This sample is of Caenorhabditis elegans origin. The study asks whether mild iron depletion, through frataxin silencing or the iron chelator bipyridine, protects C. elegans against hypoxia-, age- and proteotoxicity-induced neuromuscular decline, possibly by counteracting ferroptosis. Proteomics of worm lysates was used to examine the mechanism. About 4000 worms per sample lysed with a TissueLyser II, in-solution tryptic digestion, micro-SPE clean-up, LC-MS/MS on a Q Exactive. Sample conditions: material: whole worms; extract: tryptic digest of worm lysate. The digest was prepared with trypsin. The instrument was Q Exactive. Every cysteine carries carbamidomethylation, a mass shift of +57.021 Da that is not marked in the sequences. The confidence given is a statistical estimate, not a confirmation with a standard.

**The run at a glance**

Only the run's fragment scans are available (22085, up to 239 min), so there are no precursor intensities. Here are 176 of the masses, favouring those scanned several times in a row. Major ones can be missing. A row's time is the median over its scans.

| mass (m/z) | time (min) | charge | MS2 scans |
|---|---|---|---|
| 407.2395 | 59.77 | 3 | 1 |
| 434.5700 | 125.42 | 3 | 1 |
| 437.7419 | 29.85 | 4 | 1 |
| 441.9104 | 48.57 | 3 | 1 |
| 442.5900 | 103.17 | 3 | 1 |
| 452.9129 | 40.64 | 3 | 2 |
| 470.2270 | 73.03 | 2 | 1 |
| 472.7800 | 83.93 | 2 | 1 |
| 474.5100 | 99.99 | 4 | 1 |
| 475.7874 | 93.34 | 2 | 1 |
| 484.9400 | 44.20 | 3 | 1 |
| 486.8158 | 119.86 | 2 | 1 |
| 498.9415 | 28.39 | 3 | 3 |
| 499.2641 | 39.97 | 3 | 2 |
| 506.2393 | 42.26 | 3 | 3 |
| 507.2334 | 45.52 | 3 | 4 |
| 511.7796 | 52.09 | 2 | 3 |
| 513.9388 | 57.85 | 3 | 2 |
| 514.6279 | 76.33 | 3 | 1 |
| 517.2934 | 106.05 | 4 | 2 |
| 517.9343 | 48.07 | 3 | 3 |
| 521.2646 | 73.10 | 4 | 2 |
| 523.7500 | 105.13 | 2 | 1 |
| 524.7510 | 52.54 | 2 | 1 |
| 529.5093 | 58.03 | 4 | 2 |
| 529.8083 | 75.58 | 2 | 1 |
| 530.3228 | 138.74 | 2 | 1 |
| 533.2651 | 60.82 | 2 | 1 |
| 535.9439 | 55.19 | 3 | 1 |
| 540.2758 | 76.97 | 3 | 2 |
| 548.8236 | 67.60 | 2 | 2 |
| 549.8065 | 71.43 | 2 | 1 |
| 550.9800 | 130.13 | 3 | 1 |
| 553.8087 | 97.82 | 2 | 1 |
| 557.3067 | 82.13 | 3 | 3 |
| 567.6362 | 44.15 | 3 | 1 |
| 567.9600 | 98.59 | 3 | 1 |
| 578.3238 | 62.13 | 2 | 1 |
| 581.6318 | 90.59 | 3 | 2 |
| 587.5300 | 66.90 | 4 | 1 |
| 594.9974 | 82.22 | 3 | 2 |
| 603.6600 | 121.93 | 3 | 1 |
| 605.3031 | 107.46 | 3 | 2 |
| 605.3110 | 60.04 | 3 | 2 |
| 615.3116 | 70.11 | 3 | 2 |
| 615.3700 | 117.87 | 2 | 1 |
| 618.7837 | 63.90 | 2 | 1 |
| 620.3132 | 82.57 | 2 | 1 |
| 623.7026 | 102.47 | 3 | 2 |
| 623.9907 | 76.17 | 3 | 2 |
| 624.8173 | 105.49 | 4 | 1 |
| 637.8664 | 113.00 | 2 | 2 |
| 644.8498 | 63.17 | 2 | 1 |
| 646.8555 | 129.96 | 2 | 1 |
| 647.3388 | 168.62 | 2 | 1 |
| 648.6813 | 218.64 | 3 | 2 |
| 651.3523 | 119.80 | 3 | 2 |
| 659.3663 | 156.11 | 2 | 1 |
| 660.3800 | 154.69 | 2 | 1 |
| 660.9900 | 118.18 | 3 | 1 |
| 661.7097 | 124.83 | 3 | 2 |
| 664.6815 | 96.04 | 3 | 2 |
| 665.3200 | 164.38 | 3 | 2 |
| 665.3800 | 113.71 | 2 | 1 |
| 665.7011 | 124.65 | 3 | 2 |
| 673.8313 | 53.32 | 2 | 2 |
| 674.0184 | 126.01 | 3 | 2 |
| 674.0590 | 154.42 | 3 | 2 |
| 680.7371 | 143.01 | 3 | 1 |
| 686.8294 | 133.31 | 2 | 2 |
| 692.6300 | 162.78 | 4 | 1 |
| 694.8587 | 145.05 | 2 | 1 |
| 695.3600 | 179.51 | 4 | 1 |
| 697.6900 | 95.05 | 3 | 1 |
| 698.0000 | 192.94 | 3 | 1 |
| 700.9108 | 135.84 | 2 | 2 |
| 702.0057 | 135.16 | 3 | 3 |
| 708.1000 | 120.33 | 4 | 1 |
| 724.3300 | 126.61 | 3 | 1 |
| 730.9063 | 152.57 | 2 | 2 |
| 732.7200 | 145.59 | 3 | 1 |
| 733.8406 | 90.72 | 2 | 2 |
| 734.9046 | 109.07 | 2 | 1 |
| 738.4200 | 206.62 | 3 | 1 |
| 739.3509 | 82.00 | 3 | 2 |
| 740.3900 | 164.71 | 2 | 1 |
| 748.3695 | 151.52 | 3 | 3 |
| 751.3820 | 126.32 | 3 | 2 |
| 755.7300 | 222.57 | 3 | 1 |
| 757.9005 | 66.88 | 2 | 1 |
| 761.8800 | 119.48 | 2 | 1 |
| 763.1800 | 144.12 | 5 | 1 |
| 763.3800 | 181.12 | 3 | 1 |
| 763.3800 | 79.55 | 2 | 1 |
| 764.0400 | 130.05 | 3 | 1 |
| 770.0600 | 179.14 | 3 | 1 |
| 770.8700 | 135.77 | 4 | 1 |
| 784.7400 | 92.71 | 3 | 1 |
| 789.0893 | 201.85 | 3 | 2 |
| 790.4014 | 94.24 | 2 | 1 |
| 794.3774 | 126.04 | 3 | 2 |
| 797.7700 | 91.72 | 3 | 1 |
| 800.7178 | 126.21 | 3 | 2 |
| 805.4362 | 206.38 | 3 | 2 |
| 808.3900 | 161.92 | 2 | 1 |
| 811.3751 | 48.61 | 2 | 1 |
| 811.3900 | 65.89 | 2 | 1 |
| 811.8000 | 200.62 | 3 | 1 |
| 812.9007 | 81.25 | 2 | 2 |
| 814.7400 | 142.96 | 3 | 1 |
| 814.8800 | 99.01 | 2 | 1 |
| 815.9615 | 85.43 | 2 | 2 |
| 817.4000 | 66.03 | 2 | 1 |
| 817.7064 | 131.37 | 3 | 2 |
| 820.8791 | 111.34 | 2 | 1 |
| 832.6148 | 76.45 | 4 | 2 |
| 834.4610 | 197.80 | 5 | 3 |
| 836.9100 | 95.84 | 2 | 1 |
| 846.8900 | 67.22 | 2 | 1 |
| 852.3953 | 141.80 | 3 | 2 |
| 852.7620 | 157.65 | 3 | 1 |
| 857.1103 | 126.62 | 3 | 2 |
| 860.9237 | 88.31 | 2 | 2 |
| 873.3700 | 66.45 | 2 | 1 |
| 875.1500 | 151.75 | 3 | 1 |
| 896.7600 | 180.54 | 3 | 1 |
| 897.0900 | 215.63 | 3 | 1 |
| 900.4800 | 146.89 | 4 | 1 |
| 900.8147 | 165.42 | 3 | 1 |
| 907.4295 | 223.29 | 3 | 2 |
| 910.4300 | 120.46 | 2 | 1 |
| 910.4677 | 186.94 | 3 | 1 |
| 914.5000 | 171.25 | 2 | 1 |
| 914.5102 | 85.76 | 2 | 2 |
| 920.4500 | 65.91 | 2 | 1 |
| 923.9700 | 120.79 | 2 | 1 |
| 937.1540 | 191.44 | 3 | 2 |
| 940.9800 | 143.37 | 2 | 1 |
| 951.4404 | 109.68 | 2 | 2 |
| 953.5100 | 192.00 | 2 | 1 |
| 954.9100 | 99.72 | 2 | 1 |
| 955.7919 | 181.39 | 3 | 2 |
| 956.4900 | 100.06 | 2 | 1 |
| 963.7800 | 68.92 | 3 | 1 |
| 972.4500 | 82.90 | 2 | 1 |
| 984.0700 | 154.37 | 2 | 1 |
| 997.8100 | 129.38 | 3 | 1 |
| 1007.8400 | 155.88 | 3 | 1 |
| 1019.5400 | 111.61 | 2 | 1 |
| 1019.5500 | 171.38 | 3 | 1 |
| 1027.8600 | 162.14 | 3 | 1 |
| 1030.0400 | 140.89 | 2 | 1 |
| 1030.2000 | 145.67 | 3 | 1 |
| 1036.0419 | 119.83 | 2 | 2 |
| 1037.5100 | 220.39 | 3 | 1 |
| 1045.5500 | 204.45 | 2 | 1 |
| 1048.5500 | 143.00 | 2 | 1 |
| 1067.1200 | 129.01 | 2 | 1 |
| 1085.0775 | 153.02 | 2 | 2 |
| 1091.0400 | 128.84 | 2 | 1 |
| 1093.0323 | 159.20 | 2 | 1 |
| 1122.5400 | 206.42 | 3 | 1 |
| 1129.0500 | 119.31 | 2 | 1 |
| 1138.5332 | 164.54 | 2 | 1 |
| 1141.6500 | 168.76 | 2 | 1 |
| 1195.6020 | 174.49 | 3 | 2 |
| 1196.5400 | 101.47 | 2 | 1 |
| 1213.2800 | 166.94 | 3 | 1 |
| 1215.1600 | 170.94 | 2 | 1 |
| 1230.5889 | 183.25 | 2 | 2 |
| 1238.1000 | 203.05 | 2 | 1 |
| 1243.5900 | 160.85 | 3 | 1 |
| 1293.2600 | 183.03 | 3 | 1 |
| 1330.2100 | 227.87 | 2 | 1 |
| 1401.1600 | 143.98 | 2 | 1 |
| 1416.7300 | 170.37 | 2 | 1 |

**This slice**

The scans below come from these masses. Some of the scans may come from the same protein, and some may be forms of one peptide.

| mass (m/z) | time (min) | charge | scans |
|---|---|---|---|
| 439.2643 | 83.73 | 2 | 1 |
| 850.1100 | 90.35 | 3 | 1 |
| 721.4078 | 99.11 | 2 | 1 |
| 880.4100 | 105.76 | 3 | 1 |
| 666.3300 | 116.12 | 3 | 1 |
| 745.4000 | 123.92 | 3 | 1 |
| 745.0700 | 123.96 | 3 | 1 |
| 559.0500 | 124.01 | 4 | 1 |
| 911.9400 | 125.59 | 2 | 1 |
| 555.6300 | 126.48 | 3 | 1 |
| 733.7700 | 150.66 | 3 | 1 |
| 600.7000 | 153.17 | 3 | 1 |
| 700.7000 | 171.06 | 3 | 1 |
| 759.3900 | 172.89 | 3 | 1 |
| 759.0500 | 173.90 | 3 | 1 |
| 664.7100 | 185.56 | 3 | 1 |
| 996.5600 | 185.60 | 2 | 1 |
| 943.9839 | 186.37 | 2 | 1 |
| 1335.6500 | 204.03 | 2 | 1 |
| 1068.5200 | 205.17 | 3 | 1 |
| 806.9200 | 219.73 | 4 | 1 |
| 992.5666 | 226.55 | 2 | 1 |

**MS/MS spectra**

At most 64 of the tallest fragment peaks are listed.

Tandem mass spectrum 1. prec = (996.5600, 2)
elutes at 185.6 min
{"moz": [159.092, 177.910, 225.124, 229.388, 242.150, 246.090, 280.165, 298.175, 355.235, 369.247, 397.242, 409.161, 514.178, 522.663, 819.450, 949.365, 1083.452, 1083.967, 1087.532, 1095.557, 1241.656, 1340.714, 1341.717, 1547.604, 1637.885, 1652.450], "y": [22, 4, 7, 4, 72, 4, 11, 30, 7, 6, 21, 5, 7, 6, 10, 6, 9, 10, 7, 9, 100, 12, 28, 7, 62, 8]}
Best candidate: LQIPSIVPMELIVEASPR
Assignment confidence: possible
Identified fragments:
1241.656 → y11
1340.714 → y12 +V
1637.885 → y15 +PSI
819.450 → y15^2+
242.150 → b2 +LQ
355.235 → b3 +I
225.124 → b2-17
280.165 → internal-IPS-18
298.175 → internal-IPS
397.242 → internal-PSIV

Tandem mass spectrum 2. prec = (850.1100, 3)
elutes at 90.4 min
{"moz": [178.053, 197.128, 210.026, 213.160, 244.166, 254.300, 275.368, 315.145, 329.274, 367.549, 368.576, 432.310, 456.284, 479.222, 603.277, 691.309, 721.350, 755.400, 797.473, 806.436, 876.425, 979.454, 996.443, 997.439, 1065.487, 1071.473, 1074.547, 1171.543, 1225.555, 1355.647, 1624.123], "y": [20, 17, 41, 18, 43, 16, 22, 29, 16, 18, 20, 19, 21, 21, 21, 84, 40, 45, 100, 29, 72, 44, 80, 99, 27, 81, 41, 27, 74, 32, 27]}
Best candidate: KLVDEVIPVAQ[Deamidated]GQVGNQHFDEPK
Assignment confidence: possible
Could also be: KLVDEVIPVAQGQVGNQHFDEPK via the M+1 peak - unlikely
The extra dalton could be deamidation or an isotope peak.
Identified fragments (first sequence):
244.166 → y2 +PK
1071.473 → y9
1355.647 → y12 +GQV
876.425 → y16^2+
456.284 → b4
797.473 → b7 +EVI
996.443 → y8-18
997.439 → y8-17
197.128 → internal-PV
213.160 → internal-LV

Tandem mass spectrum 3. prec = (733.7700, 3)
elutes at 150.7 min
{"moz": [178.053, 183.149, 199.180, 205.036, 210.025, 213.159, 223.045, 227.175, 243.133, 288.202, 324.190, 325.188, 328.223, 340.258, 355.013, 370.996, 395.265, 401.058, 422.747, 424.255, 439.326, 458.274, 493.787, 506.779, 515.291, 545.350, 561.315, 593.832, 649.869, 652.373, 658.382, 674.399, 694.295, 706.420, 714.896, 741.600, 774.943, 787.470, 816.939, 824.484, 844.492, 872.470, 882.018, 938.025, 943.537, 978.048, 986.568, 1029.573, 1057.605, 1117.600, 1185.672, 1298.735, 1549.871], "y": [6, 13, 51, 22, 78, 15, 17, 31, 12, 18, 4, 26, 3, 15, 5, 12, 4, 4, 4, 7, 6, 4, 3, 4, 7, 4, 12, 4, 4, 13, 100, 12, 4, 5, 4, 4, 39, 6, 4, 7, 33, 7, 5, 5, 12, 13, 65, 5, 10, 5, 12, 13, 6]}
Best candidate: LIPNLVHILQNVGELKELR via the M+1 peak
Assignment confidence: confident
Identified fragments:
288.202 → y2 +LR
545.350 → y4 +KE
844.492 → y7 +GEL
422.747 → y7^2+
1057.605 → y9 +NV
1185.672 → y10 +Q
1298.735 → y11 +L
649.869 → y11^2+
774.943 → y13^2+ +HI
824.484 → y14^2+ +V
986.568 → y17^2+ +PNL
227.175 → b2 +LI
787.470 → b7
706.420 → b13^2+
978.048 → y17-17^2+
199.180 → a2
213.159 → internal-LV
243.133 → internal-EL
325.188 → internal-IPN
424.255 → internal-PNLV
561.315 → internal-PNLVH
674.399 → internal-PNLVHI

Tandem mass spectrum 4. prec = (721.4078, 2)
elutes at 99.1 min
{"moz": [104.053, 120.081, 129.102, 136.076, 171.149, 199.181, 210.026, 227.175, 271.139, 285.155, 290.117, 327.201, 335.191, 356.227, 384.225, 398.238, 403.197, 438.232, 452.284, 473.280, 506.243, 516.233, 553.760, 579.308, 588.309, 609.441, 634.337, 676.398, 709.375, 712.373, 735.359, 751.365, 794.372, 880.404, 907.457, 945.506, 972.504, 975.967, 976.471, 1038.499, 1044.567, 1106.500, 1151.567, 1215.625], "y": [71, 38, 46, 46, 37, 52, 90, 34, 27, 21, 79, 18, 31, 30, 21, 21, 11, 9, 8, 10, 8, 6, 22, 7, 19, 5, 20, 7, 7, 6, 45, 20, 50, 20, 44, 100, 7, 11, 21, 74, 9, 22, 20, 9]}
Best candidate: IIGNVPLPAEAYGK
Assignment confidence: probable
Identified fragments:
438.232 → y4
735.359 → y7 +PAE
945.506 → y9 +PL
1044.567 → y10 +V
1215.625 → y12 +GN
227.175 → b2 +II
398.238 → b4 +GN
129.102 → y1-18
199.181 → a2
271.139 → internal-GNV
285.155 → internal-IGN
384.225 → internal-IGNV
579.308 → internal-PLPAEA
136.076 → Y immonium
Likely also present: TGMIMLCGEITSK, 2+, precursor 720.85. Ions: b3 290.117, y3 335.191, b4 403.197, y6 634.337, y7 794.372, b10 1106.500, y10 1151.567

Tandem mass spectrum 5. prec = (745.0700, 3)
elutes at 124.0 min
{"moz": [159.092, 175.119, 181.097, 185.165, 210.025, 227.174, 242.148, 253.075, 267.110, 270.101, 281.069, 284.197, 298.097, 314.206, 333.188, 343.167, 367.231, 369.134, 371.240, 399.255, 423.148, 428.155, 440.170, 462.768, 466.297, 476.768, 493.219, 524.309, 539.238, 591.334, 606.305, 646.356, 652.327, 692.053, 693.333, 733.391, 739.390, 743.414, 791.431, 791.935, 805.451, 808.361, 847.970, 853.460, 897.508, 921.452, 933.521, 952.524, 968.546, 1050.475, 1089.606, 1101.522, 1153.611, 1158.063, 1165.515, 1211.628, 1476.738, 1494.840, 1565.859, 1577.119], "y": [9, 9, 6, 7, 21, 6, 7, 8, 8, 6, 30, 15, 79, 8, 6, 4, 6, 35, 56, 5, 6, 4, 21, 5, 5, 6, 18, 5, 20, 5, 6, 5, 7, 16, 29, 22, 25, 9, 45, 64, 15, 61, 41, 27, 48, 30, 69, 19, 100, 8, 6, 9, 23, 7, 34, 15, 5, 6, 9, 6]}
Best candidate: CHAAVIPALLESLDRTDVPR
Assignment confidence: probable
Identified fragments:
175.119 → y1 +R
371.240 → y3 +VP
743.414 → y6 +RTD
791.431 → y14^2+
847.970 → y15^2+ +I
897.508 → y16^2+ +V
968.546 → y18^2+ +AA
298.097 → b2 +CH
369.134 → b3 +A
440.170 → b4 +A
539.238 → b5 +V
652.327 → b6 +I
270.101 → a2
739.390 → prec-17^3+
227.174 → internal-LL
242.148 → internal-AAV
284.197 → internal-AVI
524.309 → internal-PALLE
791.935 → y14^2+ isotope

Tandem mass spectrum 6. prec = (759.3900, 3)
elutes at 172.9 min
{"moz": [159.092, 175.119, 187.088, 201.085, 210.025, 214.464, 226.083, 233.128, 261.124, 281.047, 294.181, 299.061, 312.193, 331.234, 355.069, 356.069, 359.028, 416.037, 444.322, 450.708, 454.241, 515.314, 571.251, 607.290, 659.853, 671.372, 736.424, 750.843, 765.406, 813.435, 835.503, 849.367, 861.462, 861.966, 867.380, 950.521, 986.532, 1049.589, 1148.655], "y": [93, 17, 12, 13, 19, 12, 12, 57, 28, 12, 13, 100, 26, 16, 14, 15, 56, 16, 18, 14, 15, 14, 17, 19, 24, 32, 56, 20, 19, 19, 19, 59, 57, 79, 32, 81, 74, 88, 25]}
Best candidate: EMKEAFMPYVVDVYELAIK via the M+1 peak
Assignment confidence: probable
Identified fragments:
331.234 → y3 +AIK
444.322 → y4 +L
736.424 → y6 +YE
835.503 → y7 +V
950.521 → y8 +D
1049.589 → y9 +V
1148.655 → y10 +V
867.380 → b7
571.251 → b5-18
849.367 → b7-18

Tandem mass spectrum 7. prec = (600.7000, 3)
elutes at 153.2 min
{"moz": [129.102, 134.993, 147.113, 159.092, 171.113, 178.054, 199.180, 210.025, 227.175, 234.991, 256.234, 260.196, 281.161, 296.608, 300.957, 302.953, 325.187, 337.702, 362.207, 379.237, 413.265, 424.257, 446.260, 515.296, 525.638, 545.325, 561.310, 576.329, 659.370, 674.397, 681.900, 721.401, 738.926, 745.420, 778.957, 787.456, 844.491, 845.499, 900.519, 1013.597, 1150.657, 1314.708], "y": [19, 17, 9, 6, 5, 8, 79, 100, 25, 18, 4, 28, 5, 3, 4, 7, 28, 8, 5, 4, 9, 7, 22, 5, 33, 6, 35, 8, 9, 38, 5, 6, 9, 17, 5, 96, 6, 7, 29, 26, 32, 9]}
Best candidate: LIPNLVHILQNVGELK
Assignment confidence: confident
Identified fragments:
147.113 → y1 +K
260.196 → y2 +L
446.260 → y4 +GE
545.325 → y5 +V
659.370 → y6 +N
900.519 → y8 +LQ
1013.597 → y9 +I
1150.657 → y10 +H
681.900 → y12^2+ +LV
738.926 → y13^2+ +N
787.456 → y14^2+ +P
227.175 → b2 +LI
129.102 → y1-18
199.180 → a2
325.187 → internal-IPN
424.257 → internal-PNLV
561.310 → internal-PNLVH
674.397 → internal-PNLVHI

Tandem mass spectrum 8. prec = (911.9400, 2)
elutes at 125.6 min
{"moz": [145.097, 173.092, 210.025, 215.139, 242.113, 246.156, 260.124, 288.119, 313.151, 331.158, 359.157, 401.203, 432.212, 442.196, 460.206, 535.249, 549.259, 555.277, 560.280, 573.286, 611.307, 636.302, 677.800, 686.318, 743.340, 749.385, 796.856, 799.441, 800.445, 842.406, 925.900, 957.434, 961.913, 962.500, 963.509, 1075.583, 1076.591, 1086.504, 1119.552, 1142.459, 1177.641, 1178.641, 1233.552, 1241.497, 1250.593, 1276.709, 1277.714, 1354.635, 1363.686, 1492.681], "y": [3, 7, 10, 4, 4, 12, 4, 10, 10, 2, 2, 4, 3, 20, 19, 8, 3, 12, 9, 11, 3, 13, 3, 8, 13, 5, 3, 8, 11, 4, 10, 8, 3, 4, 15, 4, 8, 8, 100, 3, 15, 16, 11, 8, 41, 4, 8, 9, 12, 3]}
Best candidate: TASAEIMPCLLTCVEK
Assignment confidence: confident
Identified fragments:
535.249 → y4
636.302 → y5 +T
749.385 → y6 +L
1119.552 → y9 +PCL
560.280 → y9^2+
1250.593 → y10 +M
1363.686 → y11 +I
173.092 → b2 +TA
260.124 → b3 +S
331.158 → b4 +A
460.206 → b5 +E
573.286 → b6 +I
242.113 → b3-18
313.151 → b4-18
442.196 → b5-18
555.277 → b6-18
686.318 → b7-18
145.097 → a2
432.212 → a5
215.139 → internal-LT
288.119 → internal-SAE
359.157 → internal-ASAE
401.203 → internal-SAEI

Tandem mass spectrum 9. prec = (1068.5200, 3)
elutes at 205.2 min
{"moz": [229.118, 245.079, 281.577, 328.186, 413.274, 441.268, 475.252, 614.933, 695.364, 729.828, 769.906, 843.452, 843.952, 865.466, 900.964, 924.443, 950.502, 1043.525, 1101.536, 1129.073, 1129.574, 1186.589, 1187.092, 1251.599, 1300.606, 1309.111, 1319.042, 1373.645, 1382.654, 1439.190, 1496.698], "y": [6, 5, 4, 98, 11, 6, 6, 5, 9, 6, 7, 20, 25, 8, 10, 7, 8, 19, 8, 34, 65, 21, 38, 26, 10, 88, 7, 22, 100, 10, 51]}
Best candidate: VIDIFDEDGNGEVDFREFIQGISQFSVK
Assignment confidence: probable
Identified fragments:
695.364 → y6
865.466 → y8 +GI
769.906 → y13^2+
843.452 → y14^2+ +F
900.964 → y15^2+ +D
950.502 → y16^2+ +V
1043.525 → y18^2+ +GE
1129.073 → y20^2+ +GN
1186.589 → y21^2+ +D
328.186 → b3 +VID
441.268 → b4 +I
1373.645 → y24-17^2+
413.274 → a4
843.952 → y14^2+ isotope
1129.574 → y20^2+ isotope
1187.092 → y21^2+ isotope

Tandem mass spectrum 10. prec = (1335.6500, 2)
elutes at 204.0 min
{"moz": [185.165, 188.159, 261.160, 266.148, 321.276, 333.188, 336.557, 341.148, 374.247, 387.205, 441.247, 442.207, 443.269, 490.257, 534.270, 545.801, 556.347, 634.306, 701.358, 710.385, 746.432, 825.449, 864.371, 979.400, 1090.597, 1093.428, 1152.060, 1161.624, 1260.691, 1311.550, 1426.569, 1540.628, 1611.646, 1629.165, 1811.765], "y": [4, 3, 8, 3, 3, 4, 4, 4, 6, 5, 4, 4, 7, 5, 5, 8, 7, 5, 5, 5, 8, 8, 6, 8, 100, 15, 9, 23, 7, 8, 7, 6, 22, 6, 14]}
Best candidate: IFLVCLLSIANDAFNDDDSGNQTK
Assignment confidence: probable
Identified fragments:
490.257 → y4
634.306 → y6 +SG
864.371 → y8 +DD
979.400 → y9 +D
1093.428 → y10 +N
1311.550 → y12 +AF
1426.569 → y13 +D
1540.628 → y14 +N
1611.646 → y15 +A
1811.765 → y17 +SI
261.160 → b2 +IF
374.247 → b3 +L
746.432 → b6 +VCL
387.205 → internal-CLL

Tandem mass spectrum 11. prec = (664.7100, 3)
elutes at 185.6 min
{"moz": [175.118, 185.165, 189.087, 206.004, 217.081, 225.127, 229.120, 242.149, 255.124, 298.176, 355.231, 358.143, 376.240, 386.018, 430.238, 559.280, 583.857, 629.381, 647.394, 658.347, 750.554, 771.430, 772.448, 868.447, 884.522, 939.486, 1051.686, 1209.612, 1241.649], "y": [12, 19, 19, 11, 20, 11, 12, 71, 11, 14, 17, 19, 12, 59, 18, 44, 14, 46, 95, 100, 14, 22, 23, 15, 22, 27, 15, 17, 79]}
Best candidate: LQIPSIVPMELIVEASPR
Assignment confidence: confident
Identified fragments:
175.118 → y1 +R
430.238 → y4 +ASP
559.280 → y5 +E
658.347 → y6 +V
771.430 → y7 +I
884.522 → y8 +L
1241.649 → y11 +PME
242.149 → b2 +LQ
355.231 → b3 +I
298.176 → internal-IPS
358.143 → internal-PME

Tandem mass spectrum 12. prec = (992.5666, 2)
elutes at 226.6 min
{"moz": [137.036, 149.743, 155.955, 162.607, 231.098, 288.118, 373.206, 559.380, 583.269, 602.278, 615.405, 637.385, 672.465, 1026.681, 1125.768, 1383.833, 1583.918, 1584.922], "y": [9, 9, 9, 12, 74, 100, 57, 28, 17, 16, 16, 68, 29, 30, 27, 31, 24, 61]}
Best candidate: TEGIAEEEVQLIISVLLK
Assignment confidence: probable
Identified fragments:
559.380 → y5
672.465 → y6 +I
1026.681 → y9 +QLI
1125.768 → y10 +V
1383.833 → y12 +EE
1583.918 → y14 +AE
231.098 → b2 +TE
288.118 → b3 +G
583.269 → b6-18

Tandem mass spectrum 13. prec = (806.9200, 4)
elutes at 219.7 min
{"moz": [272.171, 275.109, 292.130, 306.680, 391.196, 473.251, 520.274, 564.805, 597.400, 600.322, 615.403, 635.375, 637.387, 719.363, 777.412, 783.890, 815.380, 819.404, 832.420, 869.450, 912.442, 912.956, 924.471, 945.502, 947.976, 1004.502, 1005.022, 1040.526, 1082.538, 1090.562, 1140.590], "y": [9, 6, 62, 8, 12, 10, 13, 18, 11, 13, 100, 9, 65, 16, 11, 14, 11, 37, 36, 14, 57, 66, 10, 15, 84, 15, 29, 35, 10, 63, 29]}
Best candidate: YQVVVENIVTAIASVAEAAEELFKEHHAR via the M+1 peak
Assignment confidence: confident
Identified fragments:
520.274 → y4
777.412 → y6 +KE
924.471 → y7 +F
719.363 → y12^2+
783.890 → y13^2+ +E
819.404 → y14^2+ +A
912.442 → y16^2+ +SV
947.976 → y17^2+ +A
1004.502 → y18^2+ +I
1090.562 → y20^2+ +TA
292.130 → b2 +YQ
391.196 → b3 +V
832.420 → b7
945.502 → b8 +I
815.380 → b7-17

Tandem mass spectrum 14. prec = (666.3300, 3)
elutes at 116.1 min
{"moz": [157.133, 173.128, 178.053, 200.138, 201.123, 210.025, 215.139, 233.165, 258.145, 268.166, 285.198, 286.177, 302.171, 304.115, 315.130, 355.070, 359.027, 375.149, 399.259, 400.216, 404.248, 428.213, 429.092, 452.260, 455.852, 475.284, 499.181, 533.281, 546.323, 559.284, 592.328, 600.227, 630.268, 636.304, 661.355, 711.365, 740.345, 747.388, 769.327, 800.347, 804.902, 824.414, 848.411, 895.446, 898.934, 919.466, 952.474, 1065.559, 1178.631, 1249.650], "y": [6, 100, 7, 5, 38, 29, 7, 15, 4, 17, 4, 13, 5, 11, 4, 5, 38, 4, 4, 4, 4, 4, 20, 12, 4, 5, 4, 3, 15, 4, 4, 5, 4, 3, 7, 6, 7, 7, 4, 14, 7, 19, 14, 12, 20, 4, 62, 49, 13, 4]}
Best candidate: SLTSDAGDAILGAYDAAKEK via the M+1 peak
Assignment confidence: confident
Identified fragments:
404.248 → y3 +KEK
475.284 → y4 +A
546.323 → y5 +A
661.355 → y6 +D
824.414 → y7 +Y
895.446 → y8 +A
952.474 → y9 +G
1065.559 → y10 +L
533.281 → y10^2+
1178.631 → y11 +I
711.365 → y14^2+ +GDA
201.123 → b2 +SL
302.171 → b3 +T
258.145 → y2-18
800.347 → b9-18
173.128 → a2
200.138 → internal-AK
215.139 → internal-LT
304.115 → internal-TSD
315.130 → internal-AGDA
375.149 → internal-TSDA
400.216 → internal-AAKE

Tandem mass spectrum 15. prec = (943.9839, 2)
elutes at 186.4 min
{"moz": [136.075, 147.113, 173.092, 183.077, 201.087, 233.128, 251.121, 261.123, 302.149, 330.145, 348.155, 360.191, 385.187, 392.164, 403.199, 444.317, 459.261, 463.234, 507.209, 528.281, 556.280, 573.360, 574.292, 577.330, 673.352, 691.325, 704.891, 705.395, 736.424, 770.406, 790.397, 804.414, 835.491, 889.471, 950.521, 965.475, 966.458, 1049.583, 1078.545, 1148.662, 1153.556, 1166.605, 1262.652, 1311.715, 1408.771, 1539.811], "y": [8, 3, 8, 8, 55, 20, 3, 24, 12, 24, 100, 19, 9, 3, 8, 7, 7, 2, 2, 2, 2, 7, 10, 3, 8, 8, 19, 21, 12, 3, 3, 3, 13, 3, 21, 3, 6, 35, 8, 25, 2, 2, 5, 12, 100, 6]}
Best candidate: EAFMPYVVDVYELAIK
Assignment confidence: confident
Identified fragments:
147.113 → y1 +K
444.317 → y4 +LAI
573.360 → y5 +E
736.424 → y6 +Y
835.491 → y7 +V
950.521 → y8 +D
1049.583 → y9 +V
1148.662 → y10 +V
1311.715 → y11 +Y
1408.771 → y12 +P
704.891 → y12^2+
1539.811 → y13 +M
770.406 → y13^2+
201.087 → b2 +EA
348.155 → b3 +F
183.077 → b2-18
330.145 → b3-18
173.092 → a2
233.128 → internal-PY-28
261.123 → internal-PY
360.191 → internal-PYV
392.164 → internal-MPY
459.261 → internal-PYVV
507.209 → internal-DVYE
673.352 → internal-PYVVDV
136.075 → Y immonium
705.395 → y12^2+ isotope

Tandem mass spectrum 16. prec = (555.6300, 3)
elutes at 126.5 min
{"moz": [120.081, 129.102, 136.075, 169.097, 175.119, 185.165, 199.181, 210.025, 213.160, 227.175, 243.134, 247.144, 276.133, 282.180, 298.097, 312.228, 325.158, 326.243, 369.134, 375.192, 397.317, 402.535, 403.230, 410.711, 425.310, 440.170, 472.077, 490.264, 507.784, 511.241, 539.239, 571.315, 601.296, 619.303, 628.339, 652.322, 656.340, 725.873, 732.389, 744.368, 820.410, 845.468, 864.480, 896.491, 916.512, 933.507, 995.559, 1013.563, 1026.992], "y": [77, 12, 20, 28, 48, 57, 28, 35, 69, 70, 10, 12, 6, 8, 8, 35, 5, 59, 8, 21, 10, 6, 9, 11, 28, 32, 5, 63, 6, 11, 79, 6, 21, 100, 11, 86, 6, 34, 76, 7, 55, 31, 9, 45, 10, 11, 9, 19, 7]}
Compared with scan 5, this peptide measures about 568.32 Da lighter. The peaks in common include that scan's b2, b3, b4, b5, b6 and y1.
Best candidate: CHAAVIPALLESLDR
Assignment confidence: confident
Identified fragments:
175.119 → y1 +R
403.230 → y3 +LD
490.264 → y4 +S
619.303 → y5 +E
732.389 → y6 +L
845.468 → y7 +L
916.512 → y8 +A
1013.563 → y9 +P
298.097 → b2 +CH
369.134 → b3 +A
440.170 → b4 +A
539.239 → b5 +V
652.322 → b6 +I
375.192 → b7^2+ +P
820.410 → b8 +A
410.711 → b8^2+
601.296 → y5-18
995.559 → y9-18
511.241 → a5
169.097 → internal-PA
185.165 → internal-VI-28
199.181 → internal-LL-28
213.160 → internal-VI
227.175 → internal-LL
243.134 → internal-LE
282.180 → internal-IPA

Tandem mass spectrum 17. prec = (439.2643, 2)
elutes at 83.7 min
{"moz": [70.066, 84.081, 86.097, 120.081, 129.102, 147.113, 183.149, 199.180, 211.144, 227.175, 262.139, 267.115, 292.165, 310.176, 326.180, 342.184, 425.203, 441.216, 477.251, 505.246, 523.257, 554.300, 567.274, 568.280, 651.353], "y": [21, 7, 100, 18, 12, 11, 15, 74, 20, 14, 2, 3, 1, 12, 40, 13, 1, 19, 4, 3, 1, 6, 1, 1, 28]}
Best candidate: LIPIMYK
Assignment confidence: confident
Identified fragments:
147.113 → y1 +K
310.176 → y2 +Y
441.216 → y3 +M
554.300 → y4 +I
651.353 → y5 +P
326.180 → y5^2+
227.175 → b2 +LI
129.102 → y1-18
292.165 → y2-18
199.180 → a2
183.149 → internal-IP-28
211.144 → internal-IP
342.184 → internal-PIM
505.246 → internal-PIMY
70.066 → P immonium
84.081 → K-17 immonium
86.097 → L/I immonium

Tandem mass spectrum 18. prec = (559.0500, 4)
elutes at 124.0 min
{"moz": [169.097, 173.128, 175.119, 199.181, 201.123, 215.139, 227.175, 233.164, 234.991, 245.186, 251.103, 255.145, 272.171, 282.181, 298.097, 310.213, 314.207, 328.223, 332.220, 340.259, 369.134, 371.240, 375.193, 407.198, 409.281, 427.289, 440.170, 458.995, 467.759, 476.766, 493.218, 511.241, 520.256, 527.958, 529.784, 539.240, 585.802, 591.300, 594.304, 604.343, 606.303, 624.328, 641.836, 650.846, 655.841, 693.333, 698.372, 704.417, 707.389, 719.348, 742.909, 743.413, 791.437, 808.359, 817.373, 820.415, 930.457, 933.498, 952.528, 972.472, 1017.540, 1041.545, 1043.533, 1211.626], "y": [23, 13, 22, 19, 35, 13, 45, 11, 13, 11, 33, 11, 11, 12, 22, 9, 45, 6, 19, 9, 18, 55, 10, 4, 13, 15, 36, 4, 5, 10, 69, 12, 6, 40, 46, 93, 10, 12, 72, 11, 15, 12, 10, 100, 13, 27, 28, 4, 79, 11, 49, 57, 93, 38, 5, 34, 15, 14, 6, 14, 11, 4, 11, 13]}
Same neutral mass as scan 5, at another charge and at about the same time. Shared peaks include that scan's b2, b3, b4, b5, y1, y3, y6 and y14^2+.
Best candidate: CHAAVIPALLESLDRTDVPR
Assignment confidence: confident
Identified fragments:
175.119 → y1 +R
272.171 → y2 +P
371.240 → y3 +V
743.413 → y6 +RTD
529.784 → y9^2+ +SLD
594.304 → y10^2+ +E
650.846 → y11^2+ +L
707.389 → y12^2+ +L
742.909 → y13^2+ +A
791.437 → y14^2+ +P
527.958 → y14^3+
298.097 → b2 +CH
369.134 → b3 +A
440.170 → b4 +A
539.240 → b5 +V
375.193 → b7^2+ +IP
820.415 → b8 +A
933.498 → b9 +L
255.145 → y2-17
641.836 → y11-18^2+
511.241 → a5
169.097 → internal-PA
173.128 → internal-SL-28
199.181 → internal-LL-28
201.123 → internal-SL
227.175 → internal-LL
282.181 → internal-IPA
310.213 → internal-VIP

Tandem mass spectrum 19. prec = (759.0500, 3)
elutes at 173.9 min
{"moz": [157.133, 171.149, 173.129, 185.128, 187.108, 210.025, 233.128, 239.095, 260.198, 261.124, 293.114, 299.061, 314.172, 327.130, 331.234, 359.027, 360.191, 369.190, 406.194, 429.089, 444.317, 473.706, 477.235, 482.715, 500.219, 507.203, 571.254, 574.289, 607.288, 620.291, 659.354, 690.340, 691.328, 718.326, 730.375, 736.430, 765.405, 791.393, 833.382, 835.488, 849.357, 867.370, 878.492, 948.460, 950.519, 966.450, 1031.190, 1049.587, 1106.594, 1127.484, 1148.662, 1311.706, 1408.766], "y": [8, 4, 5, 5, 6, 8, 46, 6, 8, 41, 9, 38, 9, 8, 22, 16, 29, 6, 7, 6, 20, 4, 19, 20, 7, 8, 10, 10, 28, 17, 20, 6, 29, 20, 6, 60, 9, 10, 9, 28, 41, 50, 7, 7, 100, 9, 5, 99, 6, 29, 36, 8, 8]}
Against scan 15, this peptide measures about 388.17 Da heavier. Recurring here: that scan's y4, y6, y7, y8, y9, y10, y11 and y12.
Best candidate: EMKEAFMPYVVDVYELAIK
Assignment confidence: confident
Identified fragments:
260.198 → y2 +IK
331.234 → y3 +A
444.317 → y4 +L
736.430 → y6 +YE
835.488 → y7 +V
950.519 → y8 +D
1049.587 → y9 +V
1148.662 → y10 +V
1311.706 → y11 +Y
1408.766 → y12 +P
867.370 → b7
482.715 → b8^2+ +P
1127.484 → b9 +Y
500.219 → b4-18
571.254 → b5-18
718.326 → b6-18
849.357 → b7-18
473.706 → b8-18^2+
157.133 → internal-LA-28
185.128 → internal-LA
233.128 → internal-PY-28
261.124 → internal-PY
293.114 → internal-YE
314.172 → internal-VVD
360.191 → internal-PYV
406.194 → internal-YEL
477.235 → internal-YVVD
574.289 → internal-PYVVD

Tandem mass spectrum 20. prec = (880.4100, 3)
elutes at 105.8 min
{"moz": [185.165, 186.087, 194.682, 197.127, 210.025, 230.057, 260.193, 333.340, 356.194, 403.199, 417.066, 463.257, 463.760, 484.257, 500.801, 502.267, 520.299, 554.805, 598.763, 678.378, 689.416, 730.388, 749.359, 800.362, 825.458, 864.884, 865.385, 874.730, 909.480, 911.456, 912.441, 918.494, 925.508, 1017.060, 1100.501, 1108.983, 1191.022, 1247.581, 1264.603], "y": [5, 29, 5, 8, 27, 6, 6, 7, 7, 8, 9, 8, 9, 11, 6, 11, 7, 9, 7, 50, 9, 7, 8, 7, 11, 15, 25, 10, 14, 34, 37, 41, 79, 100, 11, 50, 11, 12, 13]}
Best candidate: SREYNVYSTFQSHEPEFDYLK
Assignment confidence: probable
Identified fragments:
260.193 → y2 +LK
911.456 → y7
1264.603 → y10 +SHE
749.359 → b6
1100.501 → b9 +YST
1247.581 → b10 +F
800.362 → b13^2+ +QSH
864.884 → b14^2+ +E
1108.983 → b18^2+
874.730 → prec-17^3+
865.385 → b14^2+ isotope

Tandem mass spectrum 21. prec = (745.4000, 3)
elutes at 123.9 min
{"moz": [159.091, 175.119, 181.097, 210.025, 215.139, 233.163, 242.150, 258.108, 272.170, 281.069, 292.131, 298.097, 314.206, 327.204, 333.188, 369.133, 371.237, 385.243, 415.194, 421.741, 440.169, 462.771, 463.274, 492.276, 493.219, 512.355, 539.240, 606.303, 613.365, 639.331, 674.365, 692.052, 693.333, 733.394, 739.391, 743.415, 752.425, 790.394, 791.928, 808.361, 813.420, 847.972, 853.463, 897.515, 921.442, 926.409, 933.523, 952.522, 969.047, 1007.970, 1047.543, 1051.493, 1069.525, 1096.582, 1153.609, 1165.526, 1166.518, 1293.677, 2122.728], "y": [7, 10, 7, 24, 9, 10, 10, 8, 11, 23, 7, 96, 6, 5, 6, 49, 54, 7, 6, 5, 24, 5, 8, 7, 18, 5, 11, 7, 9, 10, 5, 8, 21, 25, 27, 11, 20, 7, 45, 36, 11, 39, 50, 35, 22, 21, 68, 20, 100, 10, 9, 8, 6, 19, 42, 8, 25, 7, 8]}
Best candidate: CHAAVIPALLESLDRTDVPR via the M+1 peak
Assignment confidence: probable
Identified fragments:
175.119 → y1 +R
272.170 → y2 +P
371.237 → y3 +V
743.415 → y6 +RTD
847.972 → y15^2+
897.515 → y16^2+ +V
298.097 → b2 +CH
369.133 → b3 +A
440.169 → b4 +A
539.240 → b5 +V
739.391 → prec-17^3+
242.150 → internal-AAV

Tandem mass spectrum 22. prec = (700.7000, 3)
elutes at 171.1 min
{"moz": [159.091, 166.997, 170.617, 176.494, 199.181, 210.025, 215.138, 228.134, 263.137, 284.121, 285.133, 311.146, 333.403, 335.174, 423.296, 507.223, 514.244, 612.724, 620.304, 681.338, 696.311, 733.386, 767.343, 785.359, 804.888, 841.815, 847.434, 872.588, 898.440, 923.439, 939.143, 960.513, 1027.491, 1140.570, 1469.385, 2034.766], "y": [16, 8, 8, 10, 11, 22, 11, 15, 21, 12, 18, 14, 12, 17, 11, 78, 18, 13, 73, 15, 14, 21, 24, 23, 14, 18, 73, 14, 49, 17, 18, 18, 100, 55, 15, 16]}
Best candidate: EQFHATAIEILNLLGDGMK
Assignment confidence: confident
Identified fragments:
335.174 → y3 +GMK
507.223 → y5 +GD
620.304 → y6 +L
733.386 → y7 +L
847.434 → y8 +N
960.513 → y9 +L
785.359 → b7
898.440 → b8 +I
1027.491 → b9 +E
514.244 → b9^2+
1140.570 → b10 +I
696.311 → b6-18
767.343 → b7-18
228.134 → internal-LN
285.133 → internal-FH

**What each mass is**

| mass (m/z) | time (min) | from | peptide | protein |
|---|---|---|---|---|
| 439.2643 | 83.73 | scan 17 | LIPIMYK | imb-3 |
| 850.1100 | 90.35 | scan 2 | KLVDEVIPVAQ[Deamidated]GQVGNQHFDEPK (only a guess) | lea-1, if the peptide is right |
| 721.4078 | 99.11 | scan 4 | IIGNVPLPAEAYGK | imb-3 |
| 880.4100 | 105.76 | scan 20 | SREYNVYSTFQSHEPEFDYLK | sur-6 |
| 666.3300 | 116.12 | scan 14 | SLTSDAGDAILGAYDAAKEK via the M+1 peak | lea-1 |
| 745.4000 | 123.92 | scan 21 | CHAAVIPALLESLDRTDVPR via the M+1 peak | imb-3 |
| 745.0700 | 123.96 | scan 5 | CHAAVIPALLESLDRTDVPR | imb-3 |
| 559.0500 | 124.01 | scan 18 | CHAAVIPALLESLDRTDVPR | imb-3 |
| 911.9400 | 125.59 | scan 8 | TASAEIMPCLLTCVEK | imb-3 |
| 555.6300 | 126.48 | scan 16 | CHAAVIPALLESLDR | imb-3 |
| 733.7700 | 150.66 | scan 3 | LIPNLVHILQNVGELKELR via the M+1 peak | imb-3 |
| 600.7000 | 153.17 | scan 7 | LIPNLVHILQNVGELK | imb-3 |
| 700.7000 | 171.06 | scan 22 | EQFHATAIEILNLLGDGMK | imb-3 |
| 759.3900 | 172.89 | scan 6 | EMKEAFMPYVVDVYELAIK via the M+1 peak | imb-3 |
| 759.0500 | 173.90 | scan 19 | EMKEAFMPYVVDVYELAIK | imb-3 |
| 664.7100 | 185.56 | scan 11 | LQIPSIVPMELIVEASPR | sur-6 |
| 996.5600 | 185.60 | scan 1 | LQIPSIVPMELIVEASPR (uncertain) | sur-6, if the peptide is right |
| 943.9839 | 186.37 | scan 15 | EAFMPYVVDVYELAIK | imb-3 |
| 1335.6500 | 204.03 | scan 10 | IFLVCLLSIANDAFNDDDSGNQTK | imb-3 |
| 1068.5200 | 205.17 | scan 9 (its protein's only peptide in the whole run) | VIDIFDEDGNGEVDFREFIQGISQFSVK | cnb-1 (rests on one peptide) |
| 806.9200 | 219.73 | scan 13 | YQVVVENIVTAIASVAEAAEELFKEHHAR via the M+1 peak | imb-3 |
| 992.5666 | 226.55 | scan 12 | TEGIAEEEVQLIISVLLK | imb-3 |

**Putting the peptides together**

- Scans 3, 4, 5, 6, 7, 8, 10, 12, 13, 15, 16, 17, 18, 19, 21 and 22: 13 peptides of Importin N-terminal domain-containing protein (imb-3, Q9N5V3). These scans cover residues 435-454, 502-549, 566-584, 681-699, 711-726, 772-789, 895-901, 971-984 and 1031-1054 of its 1092 residues.
- Scans 11 and 20: 2 peptides of Serine/threonine-protein phosphatase 2A regulatory subunit sur-6 (sur-6, G5EDR3). These scans cover residues 107-127 and 192-209 of its 495 residues. Scan 1 may belong here too.